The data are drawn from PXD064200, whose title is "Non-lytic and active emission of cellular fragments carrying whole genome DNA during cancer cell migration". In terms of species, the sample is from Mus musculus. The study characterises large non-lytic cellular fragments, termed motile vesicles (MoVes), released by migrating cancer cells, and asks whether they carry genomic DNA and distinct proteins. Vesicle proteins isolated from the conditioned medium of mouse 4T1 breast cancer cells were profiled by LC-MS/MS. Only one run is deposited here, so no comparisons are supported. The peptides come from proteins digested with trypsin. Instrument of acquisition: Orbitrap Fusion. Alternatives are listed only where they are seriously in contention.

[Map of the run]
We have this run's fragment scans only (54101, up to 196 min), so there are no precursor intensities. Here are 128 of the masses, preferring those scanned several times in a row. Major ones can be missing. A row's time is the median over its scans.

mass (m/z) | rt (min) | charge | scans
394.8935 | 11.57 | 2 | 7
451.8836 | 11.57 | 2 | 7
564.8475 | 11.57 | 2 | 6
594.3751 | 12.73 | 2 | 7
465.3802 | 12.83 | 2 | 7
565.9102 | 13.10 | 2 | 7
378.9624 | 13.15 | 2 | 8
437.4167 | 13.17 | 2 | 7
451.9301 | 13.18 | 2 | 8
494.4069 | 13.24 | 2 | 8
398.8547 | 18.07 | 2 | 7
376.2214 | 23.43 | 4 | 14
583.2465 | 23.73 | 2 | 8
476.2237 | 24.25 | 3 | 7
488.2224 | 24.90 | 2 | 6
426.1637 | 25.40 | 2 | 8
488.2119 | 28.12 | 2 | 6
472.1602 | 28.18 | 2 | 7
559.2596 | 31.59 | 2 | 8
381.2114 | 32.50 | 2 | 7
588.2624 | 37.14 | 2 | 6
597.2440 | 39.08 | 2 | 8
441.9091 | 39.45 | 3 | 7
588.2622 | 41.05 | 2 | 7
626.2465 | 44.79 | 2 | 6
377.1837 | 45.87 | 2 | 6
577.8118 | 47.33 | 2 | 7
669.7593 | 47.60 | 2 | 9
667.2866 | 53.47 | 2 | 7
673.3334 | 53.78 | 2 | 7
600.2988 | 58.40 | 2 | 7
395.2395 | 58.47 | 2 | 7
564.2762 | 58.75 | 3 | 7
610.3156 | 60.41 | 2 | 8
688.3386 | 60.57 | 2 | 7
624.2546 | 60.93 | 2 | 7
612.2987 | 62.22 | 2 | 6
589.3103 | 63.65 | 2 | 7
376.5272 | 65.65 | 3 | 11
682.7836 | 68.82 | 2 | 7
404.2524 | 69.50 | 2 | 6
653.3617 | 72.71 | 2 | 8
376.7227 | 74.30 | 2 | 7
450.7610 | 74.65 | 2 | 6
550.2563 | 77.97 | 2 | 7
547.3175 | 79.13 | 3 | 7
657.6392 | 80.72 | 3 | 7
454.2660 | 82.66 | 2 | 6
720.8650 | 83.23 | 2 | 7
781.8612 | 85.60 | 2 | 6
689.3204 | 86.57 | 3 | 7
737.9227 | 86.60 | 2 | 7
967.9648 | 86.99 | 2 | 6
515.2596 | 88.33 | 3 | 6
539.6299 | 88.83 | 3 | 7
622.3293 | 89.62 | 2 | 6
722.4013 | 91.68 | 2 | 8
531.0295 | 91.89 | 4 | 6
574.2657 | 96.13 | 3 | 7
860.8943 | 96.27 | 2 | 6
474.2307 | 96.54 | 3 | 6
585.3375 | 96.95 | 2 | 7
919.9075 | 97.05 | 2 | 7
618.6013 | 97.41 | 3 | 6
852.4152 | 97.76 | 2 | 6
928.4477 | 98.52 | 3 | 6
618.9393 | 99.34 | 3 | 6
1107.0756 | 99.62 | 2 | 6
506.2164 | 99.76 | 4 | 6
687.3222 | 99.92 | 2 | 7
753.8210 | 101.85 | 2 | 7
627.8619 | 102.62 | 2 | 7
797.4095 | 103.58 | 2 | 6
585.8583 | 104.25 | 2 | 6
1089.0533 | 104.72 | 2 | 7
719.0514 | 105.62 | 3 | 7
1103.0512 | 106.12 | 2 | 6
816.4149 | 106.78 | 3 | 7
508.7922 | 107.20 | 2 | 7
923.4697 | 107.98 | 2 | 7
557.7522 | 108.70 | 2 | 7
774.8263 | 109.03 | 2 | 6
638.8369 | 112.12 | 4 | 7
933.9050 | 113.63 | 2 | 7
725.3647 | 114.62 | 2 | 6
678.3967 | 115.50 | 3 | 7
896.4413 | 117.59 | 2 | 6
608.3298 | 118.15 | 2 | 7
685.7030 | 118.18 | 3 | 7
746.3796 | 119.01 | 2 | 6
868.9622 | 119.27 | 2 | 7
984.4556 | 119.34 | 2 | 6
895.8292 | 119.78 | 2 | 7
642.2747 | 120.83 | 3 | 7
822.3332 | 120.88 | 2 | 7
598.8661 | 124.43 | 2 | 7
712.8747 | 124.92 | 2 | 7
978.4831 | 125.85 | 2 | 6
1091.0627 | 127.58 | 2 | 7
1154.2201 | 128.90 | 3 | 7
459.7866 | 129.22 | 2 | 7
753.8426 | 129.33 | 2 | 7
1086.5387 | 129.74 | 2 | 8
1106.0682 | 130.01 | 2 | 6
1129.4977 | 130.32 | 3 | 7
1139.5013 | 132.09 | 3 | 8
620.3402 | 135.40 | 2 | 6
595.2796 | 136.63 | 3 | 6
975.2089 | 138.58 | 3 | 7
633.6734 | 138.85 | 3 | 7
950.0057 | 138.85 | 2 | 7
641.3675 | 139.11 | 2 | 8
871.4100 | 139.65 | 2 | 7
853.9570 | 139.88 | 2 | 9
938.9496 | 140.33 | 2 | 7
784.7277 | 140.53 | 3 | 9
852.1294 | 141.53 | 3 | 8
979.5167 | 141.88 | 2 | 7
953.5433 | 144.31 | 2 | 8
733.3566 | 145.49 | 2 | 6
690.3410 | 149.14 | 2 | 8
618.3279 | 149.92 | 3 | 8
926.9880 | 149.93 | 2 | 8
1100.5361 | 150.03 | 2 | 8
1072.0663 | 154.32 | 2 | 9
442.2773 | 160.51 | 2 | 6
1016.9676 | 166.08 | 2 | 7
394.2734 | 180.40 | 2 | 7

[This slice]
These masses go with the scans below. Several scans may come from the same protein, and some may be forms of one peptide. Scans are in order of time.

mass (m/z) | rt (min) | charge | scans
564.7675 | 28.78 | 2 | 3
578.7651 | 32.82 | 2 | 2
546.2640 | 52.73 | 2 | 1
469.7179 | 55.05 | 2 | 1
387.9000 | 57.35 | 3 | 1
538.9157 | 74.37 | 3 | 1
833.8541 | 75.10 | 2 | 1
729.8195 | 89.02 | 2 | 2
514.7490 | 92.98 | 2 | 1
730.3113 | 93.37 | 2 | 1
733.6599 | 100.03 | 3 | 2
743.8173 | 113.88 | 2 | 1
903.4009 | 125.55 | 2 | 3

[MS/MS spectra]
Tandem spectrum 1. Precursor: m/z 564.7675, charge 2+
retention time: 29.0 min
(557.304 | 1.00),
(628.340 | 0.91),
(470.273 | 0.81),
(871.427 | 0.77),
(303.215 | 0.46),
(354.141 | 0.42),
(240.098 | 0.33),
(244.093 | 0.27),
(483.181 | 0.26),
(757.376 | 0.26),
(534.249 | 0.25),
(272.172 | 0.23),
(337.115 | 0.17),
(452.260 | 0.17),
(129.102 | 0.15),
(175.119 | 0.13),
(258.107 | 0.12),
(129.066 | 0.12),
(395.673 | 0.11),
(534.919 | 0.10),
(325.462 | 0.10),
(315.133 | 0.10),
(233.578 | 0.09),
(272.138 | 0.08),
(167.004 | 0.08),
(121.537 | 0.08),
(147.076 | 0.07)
Top candidate: EQNEASPTPR (prob. 99%)
Peak annotations: 175.12 is y1; 272.17 is y2; 470.27 is y4; 557.30 is y5; 628.34 is y6; 757.38 is y7; 871.43 is y8; 258.11 is b2; 452.26 is y4-18; 240.10 is b2-18; 354.14 is b3-18; 483.18 is b4-18; 244.09 is internal NE

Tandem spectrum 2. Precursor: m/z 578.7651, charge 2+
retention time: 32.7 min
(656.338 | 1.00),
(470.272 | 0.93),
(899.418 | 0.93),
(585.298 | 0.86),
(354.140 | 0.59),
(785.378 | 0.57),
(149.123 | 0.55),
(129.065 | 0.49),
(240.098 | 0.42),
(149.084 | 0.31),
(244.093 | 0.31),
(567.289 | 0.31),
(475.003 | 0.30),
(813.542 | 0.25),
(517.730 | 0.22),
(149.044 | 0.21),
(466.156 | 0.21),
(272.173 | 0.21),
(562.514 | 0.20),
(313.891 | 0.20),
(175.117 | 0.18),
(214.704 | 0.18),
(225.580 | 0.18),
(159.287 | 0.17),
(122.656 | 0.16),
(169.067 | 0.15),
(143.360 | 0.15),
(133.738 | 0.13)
Relative to scan 1, the neutral mass is about 28.00 Da heavier. Recurring here: that scan's y1, y2 and y4. Shifted by that mass: scan 1's y5 to 585.30, y6 to 656.34, y7 to 785.38, y8 to 899.42.
Top candidate: EQNEAS[Formyl]PTPR (prob. 90%)
Peak annotations: 175.12 is y1; 272.17 is y2; 470.27 is y4; 585.30 is y5; 656.34 is y6; 785.38 is y7; 899.42 is y8; 567.29 is y5-18; 240.10 is b2-18; 354.14 is b3-18; 244.09 is internal NE

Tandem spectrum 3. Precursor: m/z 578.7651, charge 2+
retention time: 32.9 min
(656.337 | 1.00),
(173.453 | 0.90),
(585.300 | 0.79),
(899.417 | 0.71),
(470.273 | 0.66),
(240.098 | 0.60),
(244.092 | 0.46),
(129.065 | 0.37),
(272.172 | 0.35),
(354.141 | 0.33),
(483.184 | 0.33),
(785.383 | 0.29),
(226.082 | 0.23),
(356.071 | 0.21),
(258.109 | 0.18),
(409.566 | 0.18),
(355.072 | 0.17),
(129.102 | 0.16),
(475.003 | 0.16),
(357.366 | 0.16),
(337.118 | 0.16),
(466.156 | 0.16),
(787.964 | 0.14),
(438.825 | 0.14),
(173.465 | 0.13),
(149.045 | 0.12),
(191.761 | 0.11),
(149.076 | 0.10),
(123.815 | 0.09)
Same precursor as scan 2 and at about the same time. Recurring here: scan 2's y2, y4, y5, y6, y7 and y8.
Top candidate: EQNEAS[Formyl]PTPR (prob. 90%)
Peak annotations: 272.17 is y2; 470.27 is y4; 585.30 is y5; 656.34 is y6; 785.38 is y7; 899.42 is y8; 258.11 is b2; 240.10 is b2-18; 354.14 is b3-18; 483.18 is b4-18; 226.08 is internal NE-18; 244.09 is internal NE

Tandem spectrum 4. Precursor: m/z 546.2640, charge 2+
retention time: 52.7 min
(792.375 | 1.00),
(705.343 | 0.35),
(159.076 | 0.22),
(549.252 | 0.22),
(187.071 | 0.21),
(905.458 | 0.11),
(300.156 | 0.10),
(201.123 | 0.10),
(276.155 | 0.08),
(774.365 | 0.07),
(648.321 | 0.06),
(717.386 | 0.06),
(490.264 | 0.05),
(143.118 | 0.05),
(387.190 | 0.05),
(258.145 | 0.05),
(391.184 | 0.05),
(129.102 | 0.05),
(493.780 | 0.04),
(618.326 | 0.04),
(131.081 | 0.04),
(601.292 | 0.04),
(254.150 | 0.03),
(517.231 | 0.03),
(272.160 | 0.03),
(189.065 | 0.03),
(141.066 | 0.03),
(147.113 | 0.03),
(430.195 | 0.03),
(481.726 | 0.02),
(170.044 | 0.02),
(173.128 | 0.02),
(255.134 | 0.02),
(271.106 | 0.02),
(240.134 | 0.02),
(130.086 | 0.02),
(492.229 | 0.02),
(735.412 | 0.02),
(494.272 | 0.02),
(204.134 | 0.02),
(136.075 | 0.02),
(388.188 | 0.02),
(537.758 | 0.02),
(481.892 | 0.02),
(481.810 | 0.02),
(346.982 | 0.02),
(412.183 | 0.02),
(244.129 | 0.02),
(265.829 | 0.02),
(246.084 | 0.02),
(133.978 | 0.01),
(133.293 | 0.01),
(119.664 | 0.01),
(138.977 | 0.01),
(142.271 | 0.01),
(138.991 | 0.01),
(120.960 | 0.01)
Top candidate: DAISGVGTDEK (prob. 99%)
Peak annotations: 147.11 is y1; 276.16 is y2; 391.18 is y3; 492.23 is y4; 549.25 is y5; 648.32 is y6; 705.34 is y7; 792.38 is y8; 905.46 is y9; 187.07 is b2; 300.16 is b3; 387.19 is b4; 129.10 is y1-18; 130.09 is y1-17; 258.15 is y2-18; 774.37 is y8-18; 159.08 is a2; 272.16 is a3; 173.13 is internal IS-28; 201.12 is internal IS; 244.13 is internal SGV

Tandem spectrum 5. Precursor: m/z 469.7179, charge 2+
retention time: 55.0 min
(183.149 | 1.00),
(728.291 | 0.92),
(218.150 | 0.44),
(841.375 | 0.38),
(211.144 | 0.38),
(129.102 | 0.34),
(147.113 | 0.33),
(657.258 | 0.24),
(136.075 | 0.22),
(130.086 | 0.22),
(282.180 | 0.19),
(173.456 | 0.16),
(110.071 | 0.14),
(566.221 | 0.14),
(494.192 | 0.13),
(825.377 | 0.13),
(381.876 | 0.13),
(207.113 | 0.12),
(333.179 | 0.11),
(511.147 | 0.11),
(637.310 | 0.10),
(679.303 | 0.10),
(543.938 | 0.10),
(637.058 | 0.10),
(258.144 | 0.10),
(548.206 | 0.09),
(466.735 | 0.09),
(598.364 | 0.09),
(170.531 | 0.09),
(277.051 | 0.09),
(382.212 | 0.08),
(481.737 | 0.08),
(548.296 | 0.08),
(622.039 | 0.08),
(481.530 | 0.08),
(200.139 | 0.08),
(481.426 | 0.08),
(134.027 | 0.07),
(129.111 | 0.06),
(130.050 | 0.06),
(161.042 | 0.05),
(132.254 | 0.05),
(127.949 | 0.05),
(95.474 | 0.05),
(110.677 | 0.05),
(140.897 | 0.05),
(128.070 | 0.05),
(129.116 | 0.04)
Top candidate: PLAYC[Carboxymethyl]DAK (prob. 99%)
Peak annotations: 147.11 is y1; 218.15 is y2; 333.18 is y3; 494.19 is y4; 657.26 is y5; 728.29 is y6; 841.38 is y7; 211.14 is b2; 282.18 is b3; 129.10 is y1-18; 130.09 is y1-17; 200.14 is y2-18; 183.15 is a2; 277.05 is internal C[Carboxymethyl]D; 511.15 is internal AYC[Carboxymethyl]D; 136.08 is imm Y

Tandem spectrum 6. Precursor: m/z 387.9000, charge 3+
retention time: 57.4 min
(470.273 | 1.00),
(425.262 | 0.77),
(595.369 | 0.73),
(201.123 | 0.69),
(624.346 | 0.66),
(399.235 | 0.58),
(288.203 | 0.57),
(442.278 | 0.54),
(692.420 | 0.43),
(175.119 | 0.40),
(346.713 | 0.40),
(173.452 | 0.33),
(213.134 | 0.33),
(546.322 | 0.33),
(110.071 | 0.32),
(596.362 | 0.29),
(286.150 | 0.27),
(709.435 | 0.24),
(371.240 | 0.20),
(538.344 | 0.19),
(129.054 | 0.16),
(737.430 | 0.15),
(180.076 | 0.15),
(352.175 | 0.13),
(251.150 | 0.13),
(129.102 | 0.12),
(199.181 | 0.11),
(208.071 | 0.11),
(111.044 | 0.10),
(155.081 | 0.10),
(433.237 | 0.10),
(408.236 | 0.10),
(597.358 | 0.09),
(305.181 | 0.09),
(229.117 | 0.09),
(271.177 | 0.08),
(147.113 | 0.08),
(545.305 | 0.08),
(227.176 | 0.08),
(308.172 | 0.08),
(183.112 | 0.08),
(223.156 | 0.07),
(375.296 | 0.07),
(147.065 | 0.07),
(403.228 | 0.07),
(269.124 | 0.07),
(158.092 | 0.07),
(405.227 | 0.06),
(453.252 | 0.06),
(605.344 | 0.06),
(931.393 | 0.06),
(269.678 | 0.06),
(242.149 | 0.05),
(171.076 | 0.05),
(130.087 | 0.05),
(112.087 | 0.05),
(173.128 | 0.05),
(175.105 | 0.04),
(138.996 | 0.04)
Top candidate: RELAPGLHLR (prob. 99%)
Peak annotations: 175.12 is y1; 288.20 is y2; 425.26 is y3; 213.13 is y3^2+; 538.34 is y4; 269.68 is y4^2+; 595.37 is y5; 692.42 is y6; 346.71 is y6^2+; 286.15 is b2; 399.24 is b3; 470.27 is b4; 624.35 is b6; 737.43 is b7; 158.09 is y1-17; 271.18 is y2-17; 408.24 is y3-17; 269.12 is b2-17; 371.24 is a3; 442.28 is a4; 709.44 is a7; 155.08 is internal PG; 223.16 is internal LH-28; 251.15 is internal LH; 308.17 is internal GLH; 405.23 is internal PGLH; 110.07 is imm H; 112.09 is imm R-17

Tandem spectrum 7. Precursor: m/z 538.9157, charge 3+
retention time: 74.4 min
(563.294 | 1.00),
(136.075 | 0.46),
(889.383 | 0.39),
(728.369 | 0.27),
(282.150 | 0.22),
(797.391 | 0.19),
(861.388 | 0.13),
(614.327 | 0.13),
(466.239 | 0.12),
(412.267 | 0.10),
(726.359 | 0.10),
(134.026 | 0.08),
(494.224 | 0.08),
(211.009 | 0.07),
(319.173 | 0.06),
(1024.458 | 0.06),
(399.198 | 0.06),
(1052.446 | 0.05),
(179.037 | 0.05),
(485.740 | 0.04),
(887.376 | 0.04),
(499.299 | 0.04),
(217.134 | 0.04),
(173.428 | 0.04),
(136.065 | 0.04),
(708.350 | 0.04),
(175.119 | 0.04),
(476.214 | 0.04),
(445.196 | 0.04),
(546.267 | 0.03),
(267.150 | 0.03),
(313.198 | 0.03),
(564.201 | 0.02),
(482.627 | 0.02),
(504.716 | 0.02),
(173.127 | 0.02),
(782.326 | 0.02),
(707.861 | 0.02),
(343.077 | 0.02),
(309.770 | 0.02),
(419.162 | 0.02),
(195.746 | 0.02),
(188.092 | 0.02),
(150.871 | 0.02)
Top candidate: RGVVSDNC[Carboxymethyl]YPFSGR (prob. 99%)
Peak annotations: 175.12 is y1; 319.17 is y3; 466.24 is y4; 563.29 is y5; 282.15 is y5^2+; 726.36 is y6; 887.38 is y7; 313.20 is b3; 412.27 is b4; 499.30 is b5; 614.33 is b6; 728.37 is b7; 889.38 is b8; 445.20 is b8^2+; 1052.45 is b9; 546.27 is y5-17; 708.35 is y6-18; 861.39 is a8; 1024.46 is a9; 136.08 is imm Y

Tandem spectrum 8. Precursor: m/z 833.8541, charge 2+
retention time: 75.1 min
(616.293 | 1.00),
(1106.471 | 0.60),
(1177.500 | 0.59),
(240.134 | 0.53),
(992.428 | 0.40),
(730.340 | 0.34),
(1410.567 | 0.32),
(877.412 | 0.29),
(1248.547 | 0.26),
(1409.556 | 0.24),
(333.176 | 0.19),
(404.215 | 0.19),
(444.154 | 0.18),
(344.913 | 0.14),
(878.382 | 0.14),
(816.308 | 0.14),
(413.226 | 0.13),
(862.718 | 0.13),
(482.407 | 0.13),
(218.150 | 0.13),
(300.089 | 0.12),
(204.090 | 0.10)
Top candidate: GTVC[Carboxymethyl]AANDFNPDADAK (prob. 99%)
Peak annotations: 218.15 is y2; 333.18 is y3; 404.22 is y4; 616.29 is y6; 730.34 is y7; 877.41 is y8; 992.43 is y9; 1106.47 is y10; 1177.50 is y11; 1248.55 is y12; 1409.56 is y13; 240.13 is b3-18; 1410.57 is y13 13C

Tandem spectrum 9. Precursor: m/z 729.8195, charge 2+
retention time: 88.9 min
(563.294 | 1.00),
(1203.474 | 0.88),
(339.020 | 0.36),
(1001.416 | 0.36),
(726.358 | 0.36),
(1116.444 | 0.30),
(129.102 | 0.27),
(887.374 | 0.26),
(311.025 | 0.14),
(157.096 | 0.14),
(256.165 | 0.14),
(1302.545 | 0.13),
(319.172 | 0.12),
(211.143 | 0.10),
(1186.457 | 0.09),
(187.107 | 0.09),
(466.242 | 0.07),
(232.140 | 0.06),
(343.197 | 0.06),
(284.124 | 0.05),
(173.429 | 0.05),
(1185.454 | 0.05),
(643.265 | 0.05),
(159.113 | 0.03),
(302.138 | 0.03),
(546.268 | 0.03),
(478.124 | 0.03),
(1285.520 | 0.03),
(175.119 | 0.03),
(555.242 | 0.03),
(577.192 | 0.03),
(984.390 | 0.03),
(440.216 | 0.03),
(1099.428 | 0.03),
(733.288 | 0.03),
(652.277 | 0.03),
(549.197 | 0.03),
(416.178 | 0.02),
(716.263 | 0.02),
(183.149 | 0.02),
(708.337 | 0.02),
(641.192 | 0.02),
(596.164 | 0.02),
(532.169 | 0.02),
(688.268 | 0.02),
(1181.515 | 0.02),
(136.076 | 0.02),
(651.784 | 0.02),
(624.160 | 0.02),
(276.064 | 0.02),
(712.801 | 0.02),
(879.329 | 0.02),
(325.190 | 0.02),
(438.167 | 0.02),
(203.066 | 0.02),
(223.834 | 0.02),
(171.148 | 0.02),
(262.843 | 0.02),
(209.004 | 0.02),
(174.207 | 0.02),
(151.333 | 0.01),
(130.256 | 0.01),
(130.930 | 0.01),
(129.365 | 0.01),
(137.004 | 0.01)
Against scan 7, the neutral mass is about 156.10 Da lighter. The peaks in common include scan 7's y1, y3, y4, y5, y6 and y7. Moved by the same mass: scan 7's b3 to 157.10 (b2 here), b4 to 256.17 (b3 here), b5 to 343.20 (b4 here), b8 to 733.29 (b7 here).
Top candidate: GVVSDNC[Carboxymethyl]YPFSGR (prob. 99%)
Peak annotations: 175.12 is y1; 232.14 is y2; 319.17 is y3; 466.24 is y4; 563.29 is y5; 726.36 is y6; 887.37 is y7; 1001.42 is y8; 1116.44 is y9; 1203.47 is y10; 1302.55 is y11; 157.10 is b2; 256.17 is b3; 343.20 is b4; 733.29 is b7; 546.27 is y5-17; 984.39 is y8-17; 1185.45 is y10-18; 1186.46 is y10-17; 1285.52 is y11-17; 643.27 is y11-17^2+; 325.19 is b4-18; 440.22 is b5-18; 555.24 is b6-17; 716.26 is b7-17; 129.10 is a2; 159.11 is internal VS-28; 187.11 is internal VS; 203.07 is internal SD; 276.06 is internal NC[Carboxymethyl]; 284.12 is internal VSD-18; 302.14 is internal VSD; 416.18 is internal VSDN; 478.12 is internal SDNC[Carboxymethyl]; 136.08 is imm Y

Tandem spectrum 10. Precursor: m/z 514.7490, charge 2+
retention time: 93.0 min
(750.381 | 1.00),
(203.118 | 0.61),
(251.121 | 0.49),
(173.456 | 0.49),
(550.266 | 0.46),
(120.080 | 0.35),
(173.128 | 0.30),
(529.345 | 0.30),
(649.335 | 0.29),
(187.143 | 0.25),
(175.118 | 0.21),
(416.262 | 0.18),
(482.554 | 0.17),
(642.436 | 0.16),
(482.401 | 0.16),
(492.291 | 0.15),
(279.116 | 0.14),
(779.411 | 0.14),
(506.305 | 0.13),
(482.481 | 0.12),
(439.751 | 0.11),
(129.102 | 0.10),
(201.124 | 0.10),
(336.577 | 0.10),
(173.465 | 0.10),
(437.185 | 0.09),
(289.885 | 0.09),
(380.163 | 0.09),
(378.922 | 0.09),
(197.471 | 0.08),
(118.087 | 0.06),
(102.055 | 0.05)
Top candidate: FMTVLC[Carboxymethyl]TR (prob. 99%)
Peak annotations: 175.12 is y1; 437.19 is y3; 550.27 is y4; 649.34 is y5; 750.38 is y6; 279.12 is b2; 380.16 is b3; 251.12 is a2; 173.13 is internal TV-28; 201.12 is internal TV; 120.08 is imm F

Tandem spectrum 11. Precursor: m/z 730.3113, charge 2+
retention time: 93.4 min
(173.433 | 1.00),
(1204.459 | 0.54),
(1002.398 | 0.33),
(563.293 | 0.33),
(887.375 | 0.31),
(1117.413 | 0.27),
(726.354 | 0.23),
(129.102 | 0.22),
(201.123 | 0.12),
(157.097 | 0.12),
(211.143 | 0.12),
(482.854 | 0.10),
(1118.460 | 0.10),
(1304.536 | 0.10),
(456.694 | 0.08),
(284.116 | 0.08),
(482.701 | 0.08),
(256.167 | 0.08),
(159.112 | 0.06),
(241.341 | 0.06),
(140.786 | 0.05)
Compared with scan 9, this peptide measures about 0.98 Da heavier. The peaks in common include that scan's b2, b3, y5, y6 and y7. Shifted by that mass: scan 9's y8 to 1002.40, y9 to 1117.41, y10 to 1204.46.
Top candidate: GVVSDN[Deamidated]C[Carboxymethyl]YPFSGR (prob. 99%)
Peak annotations: 563.29 is y5; 726.35 is y6; 887.38 is y7; 1002.40 is y8; 1117.41 is y9; 1204.46 is y10; 157.10 is b2; 256.17 is b3; 129.10 is a2

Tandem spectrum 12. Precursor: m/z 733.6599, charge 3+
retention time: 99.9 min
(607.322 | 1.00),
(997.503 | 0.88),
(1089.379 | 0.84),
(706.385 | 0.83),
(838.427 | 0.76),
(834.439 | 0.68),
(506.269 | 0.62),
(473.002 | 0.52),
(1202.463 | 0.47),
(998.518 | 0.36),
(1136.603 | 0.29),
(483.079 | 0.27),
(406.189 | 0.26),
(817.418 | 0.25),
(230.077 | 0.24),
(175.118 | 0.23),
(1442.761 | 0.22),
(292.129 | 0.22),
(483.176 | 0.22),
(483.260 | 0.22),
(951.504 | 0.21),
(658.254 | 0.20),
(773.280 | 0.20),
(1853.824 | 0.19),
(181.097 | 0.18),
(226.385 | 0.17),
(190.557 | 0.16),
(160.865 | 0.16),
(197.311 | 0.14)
Top candidate: C[Carboxymethyl]PN[Deamidated]GQVDSNDIYQVTPAYR (prob. 90%)
Peak annotations: 175.12 is y1; 506.27 is y4; 607.32 is y5; 706.39 is y6; 834.44 is y7; 997.50 is y8; 658.25 is b6; 773.28 is b7; 1089.38 is b10; 1202.46 is b11; 817.42 is y7-17; 230.08 is internal ND; 292.13 is internal YQ

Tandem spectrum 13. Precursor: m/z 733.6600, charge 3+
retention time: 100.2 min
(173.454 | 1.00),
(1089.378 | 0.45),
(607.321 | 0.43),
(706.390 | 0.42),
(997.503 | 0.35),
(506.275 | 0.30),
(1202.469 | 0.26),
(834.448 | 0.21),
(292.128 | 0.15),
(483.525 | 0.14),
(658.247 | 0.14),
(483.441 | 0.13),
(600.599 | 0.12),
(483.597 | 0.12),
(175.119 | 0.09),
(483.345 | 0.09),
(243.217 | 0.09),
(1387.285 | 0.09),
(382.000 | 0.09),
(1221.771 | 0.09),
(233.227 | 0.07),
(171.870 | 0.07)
The same precursor as scan 12 and at about the same time. The peaks in common include that scan's b10, b11, y1, y4, y5, y6, y7 and y8.
Top candidate: C[Carboxymethyl]PN[Deamidated]GQVDSNDIYQVTPAYR (prob. 80%)
Peak annotations: 175.12 is y1; 506.28 is y4; 607.32 is y5; 706.39 is y6; 834.45 is y7; 997.50 is y8; 658.25 is b6; 1089.38 is b10; 1202.47 is b11; 292.13 is internal YQ

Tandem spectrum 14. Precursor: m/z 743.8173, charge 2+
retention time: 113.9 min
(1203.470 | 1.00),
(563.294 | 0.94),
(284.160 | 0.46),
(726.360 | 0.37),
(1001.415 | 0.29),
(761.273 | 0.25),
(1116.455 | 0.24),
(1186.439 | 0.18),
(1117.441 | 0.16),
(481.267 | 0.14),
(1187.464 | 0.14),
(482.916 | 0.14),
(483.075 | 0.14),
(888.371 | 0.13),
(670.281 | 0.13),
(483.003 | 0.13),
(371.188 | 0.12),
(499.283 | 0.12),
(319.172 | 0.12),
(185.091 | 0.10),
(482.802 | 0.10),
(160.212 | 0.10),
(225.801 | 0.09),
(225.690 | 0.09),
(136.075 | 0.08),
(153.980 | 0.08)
Compared with scan 9, the neutral mass is about 28.00 Da heavier. Recurring here: scan 9's y3, y5, y6, y8, y9 and y10. Moved by the same mass: that scan's b2 to 185.09, b3 to 284.16, b4 to 371.19, b7 to 761.27.
Top candidate: [Formyl]-GVVSDNC[Carboxymethyl]YPFSGR (prob. 90%)
Peak annotations: 319.17 is y3; 563.29 is y5; 726.36 is y6; 1001.42 is y8; 1116.46 is y9; 1203.47 is y10; 185.09 is b2; 284.16 is b3; 371.19 is b4; 761.27 is b7; 1186.44 is y10-17; 136.08 is imm Y

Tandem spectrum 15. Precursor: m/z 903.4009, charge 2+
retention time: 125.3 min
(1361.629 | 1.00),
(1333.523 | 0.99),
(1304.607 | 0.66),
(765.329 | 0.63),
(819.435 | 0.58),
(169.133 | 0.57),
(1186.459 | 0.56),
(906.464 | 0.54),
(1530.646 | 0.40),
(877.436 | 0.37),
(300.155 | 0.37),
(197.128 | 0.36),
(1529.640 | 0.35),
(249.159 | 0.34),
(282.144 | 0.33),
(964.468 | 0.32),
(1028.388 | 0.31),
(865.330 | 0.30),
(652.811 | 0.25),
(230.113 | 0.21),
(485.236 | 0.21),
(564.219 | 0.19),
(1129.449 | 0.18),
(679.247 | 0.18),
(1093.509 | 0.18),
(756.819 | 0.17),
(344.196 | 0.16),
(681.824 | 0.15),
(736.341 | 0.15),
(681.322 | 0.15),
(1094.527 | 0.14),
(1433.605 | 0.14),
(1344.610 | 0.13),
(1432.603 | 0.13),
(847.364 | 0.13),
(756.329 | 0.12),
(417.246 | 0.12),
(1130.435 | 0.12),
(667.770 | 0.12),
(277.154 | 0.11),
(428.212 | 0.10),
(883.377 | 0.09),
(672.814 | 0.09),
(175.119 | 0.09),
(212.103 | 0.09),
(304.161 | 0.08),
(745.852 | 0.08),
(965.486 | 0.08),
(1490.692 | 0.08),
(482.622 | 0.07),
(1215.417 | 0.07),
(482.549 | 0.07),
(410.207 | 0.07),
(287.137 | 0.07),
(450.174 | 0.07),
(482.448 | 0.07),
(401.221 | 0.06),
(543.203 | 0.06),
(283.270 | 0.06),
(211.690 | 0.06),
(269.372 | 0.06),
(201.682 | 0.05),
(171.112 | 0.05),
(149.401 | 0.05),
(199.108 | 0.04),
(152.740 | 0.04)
Top candidate: IYPVFGTYWDNC[Carboxymethyl]NR (prob. 99%)
Peak annotations: 175.12 is y1; 450.17 is y3; 564.22 is y4; 679.25 is y5; 865.33 is y6; 1028.39 is y7; 1129.45 is y8; 1186.46 is y9; 1333.52 is y10; 1432.60 is y11; 1529.64 is y12; 765.33 is y12^2+; 277.15 is b2; 756.33 is y12-18^2+; 756.82 is y12-17^2+; 249.16 is a2; 344.20 is internal PVF; 401.22 is internal PVFG; 1433.61 is y11 13C; 1530.65 is y12 13C

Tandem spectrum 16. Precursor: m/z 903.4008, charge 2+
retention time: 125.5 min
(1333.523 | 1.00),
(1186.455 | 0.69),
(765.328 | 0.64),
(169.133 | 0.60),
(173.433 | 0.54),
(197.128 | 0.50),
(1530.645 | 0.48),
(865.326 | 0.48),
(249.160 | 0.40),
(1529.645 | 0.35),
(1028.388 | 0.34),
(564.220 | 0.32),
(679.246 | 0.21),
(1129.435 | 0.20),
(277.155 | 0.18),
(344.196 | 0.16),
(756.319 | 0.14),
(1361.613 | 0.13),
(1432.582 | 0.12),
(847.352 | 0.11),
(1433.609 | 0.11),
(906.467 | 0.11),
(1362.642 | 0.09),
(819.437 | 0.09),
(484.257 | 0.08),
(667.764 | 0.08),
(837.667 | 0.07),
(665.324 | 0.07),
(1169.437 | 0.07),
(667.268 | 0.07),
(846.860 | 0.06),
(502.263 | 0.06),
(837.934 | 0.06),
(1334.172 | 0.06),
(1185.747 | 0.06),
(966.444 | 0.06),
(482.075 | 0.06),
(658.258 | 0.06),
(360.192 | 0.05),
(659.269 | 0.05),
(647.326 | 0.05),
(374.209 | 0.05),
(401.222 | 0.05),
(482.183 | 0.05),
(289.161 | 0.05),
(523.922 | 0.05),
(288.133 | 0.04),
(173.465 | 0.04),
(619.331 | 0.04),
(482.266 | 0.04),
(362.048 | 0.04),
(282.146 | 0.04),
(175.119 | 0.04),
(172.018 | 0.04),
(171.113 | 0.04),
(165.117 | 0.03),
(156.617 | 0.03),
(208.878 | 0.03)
Same precursor as scan 15 and at about the same time. The peaks in common include scan 15's y5, y6, y7, y8, y9, y10, y12 and y12^2+.
Top candidate: IYPVFGTYWDNC[Carboxymethyl]NR (prob. 99%)
Peak annotations: 175.12 is y1; 289.16 is y2; 564.22 is y4; 679.25 is y5; 865.33 is y6; 1028.39 is y7; 1129.44 is y8; 1186.46 is y9; 1333.52 is y10; 667.27 is y10^2+; 1529.65 is y12; 765.33 is y12^2+; 846.86 is y13^2+; 277.16 is b2; 374.21 is b3; 1169.44 is y9-17; 658.26 is y10-18^2+; 756.32 is y12-18^2+; 249.16 is a2; 169.13 is internal PV-28; 197.13 is internal PV; 344.20 is internal PVF; 360.19 is internal YPV; 502.26 is internal PVFGT; 667.76 is y10^2+ 13C; 1530.65 is y12 13C

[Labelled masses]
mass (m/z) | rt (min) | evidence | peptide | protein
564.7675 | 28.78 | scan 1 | EQNEASPTPR | Tinagl1
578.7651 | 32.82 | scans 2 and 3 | EQNEAS[Formyl]PTPR | Tinagl1
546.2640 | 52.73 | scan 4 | DAISGVGTDEK | Anxa6
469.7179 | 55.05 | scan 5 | PLAYC[Carboxymethyl]DAK | Anxa6
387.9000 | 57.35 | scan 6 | RELAPGLHLR | Tinagl1
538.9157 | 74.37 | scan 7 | RGVVSDNC[Carboxymethyl]YPFSGR | Tinagl1
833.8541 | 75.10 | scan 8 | GTVC[Carboxymethyl]AANDFNPDADAK | Anxa6
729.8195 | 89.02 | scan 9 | GVVSDNC[Carboxymethyl]YPFSGR | Tinagl1
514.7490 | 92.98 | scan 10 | FMTVLC[Carboxymethyl]TR | Anxa6
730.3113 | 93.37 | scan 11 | GVVSDN[Deamidated]C[Carboxymethyl]YPFSGR | Tinagl1
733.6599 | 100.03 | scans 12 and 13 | C[Carboxymethyl]PN[Deamidated]GQVDSNDIYQVTPAYR | Tinagl1
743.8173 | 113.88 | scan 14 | [Formyl]-GVVSDNC[Carboxymethyl]YPFSGR | Tinagl1
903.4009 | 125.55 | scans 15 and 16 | IYPVFGTYWDNC[Carboxymethyl]NR | Tinagl1

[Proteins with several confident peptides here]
- Scans 1, 2, 3, 6, 7, 9, 11, 12, 14, 15 and 16: 6 peptides of Tubulointerstitial nephritis antigen-like (Tinagl1, Q99JR5). These scans cover residues 28-37, 110-123, 284-307 and 326-344 of its 466 residues. Scan 13 may belong here too.
- Scans 4, 5, 8 and 10: 4 peptides of Annexin A6 (Anxa6, P14824). These scans cover residues 92-99, 103-113, 355-370 and 547-554 of its 673 residues.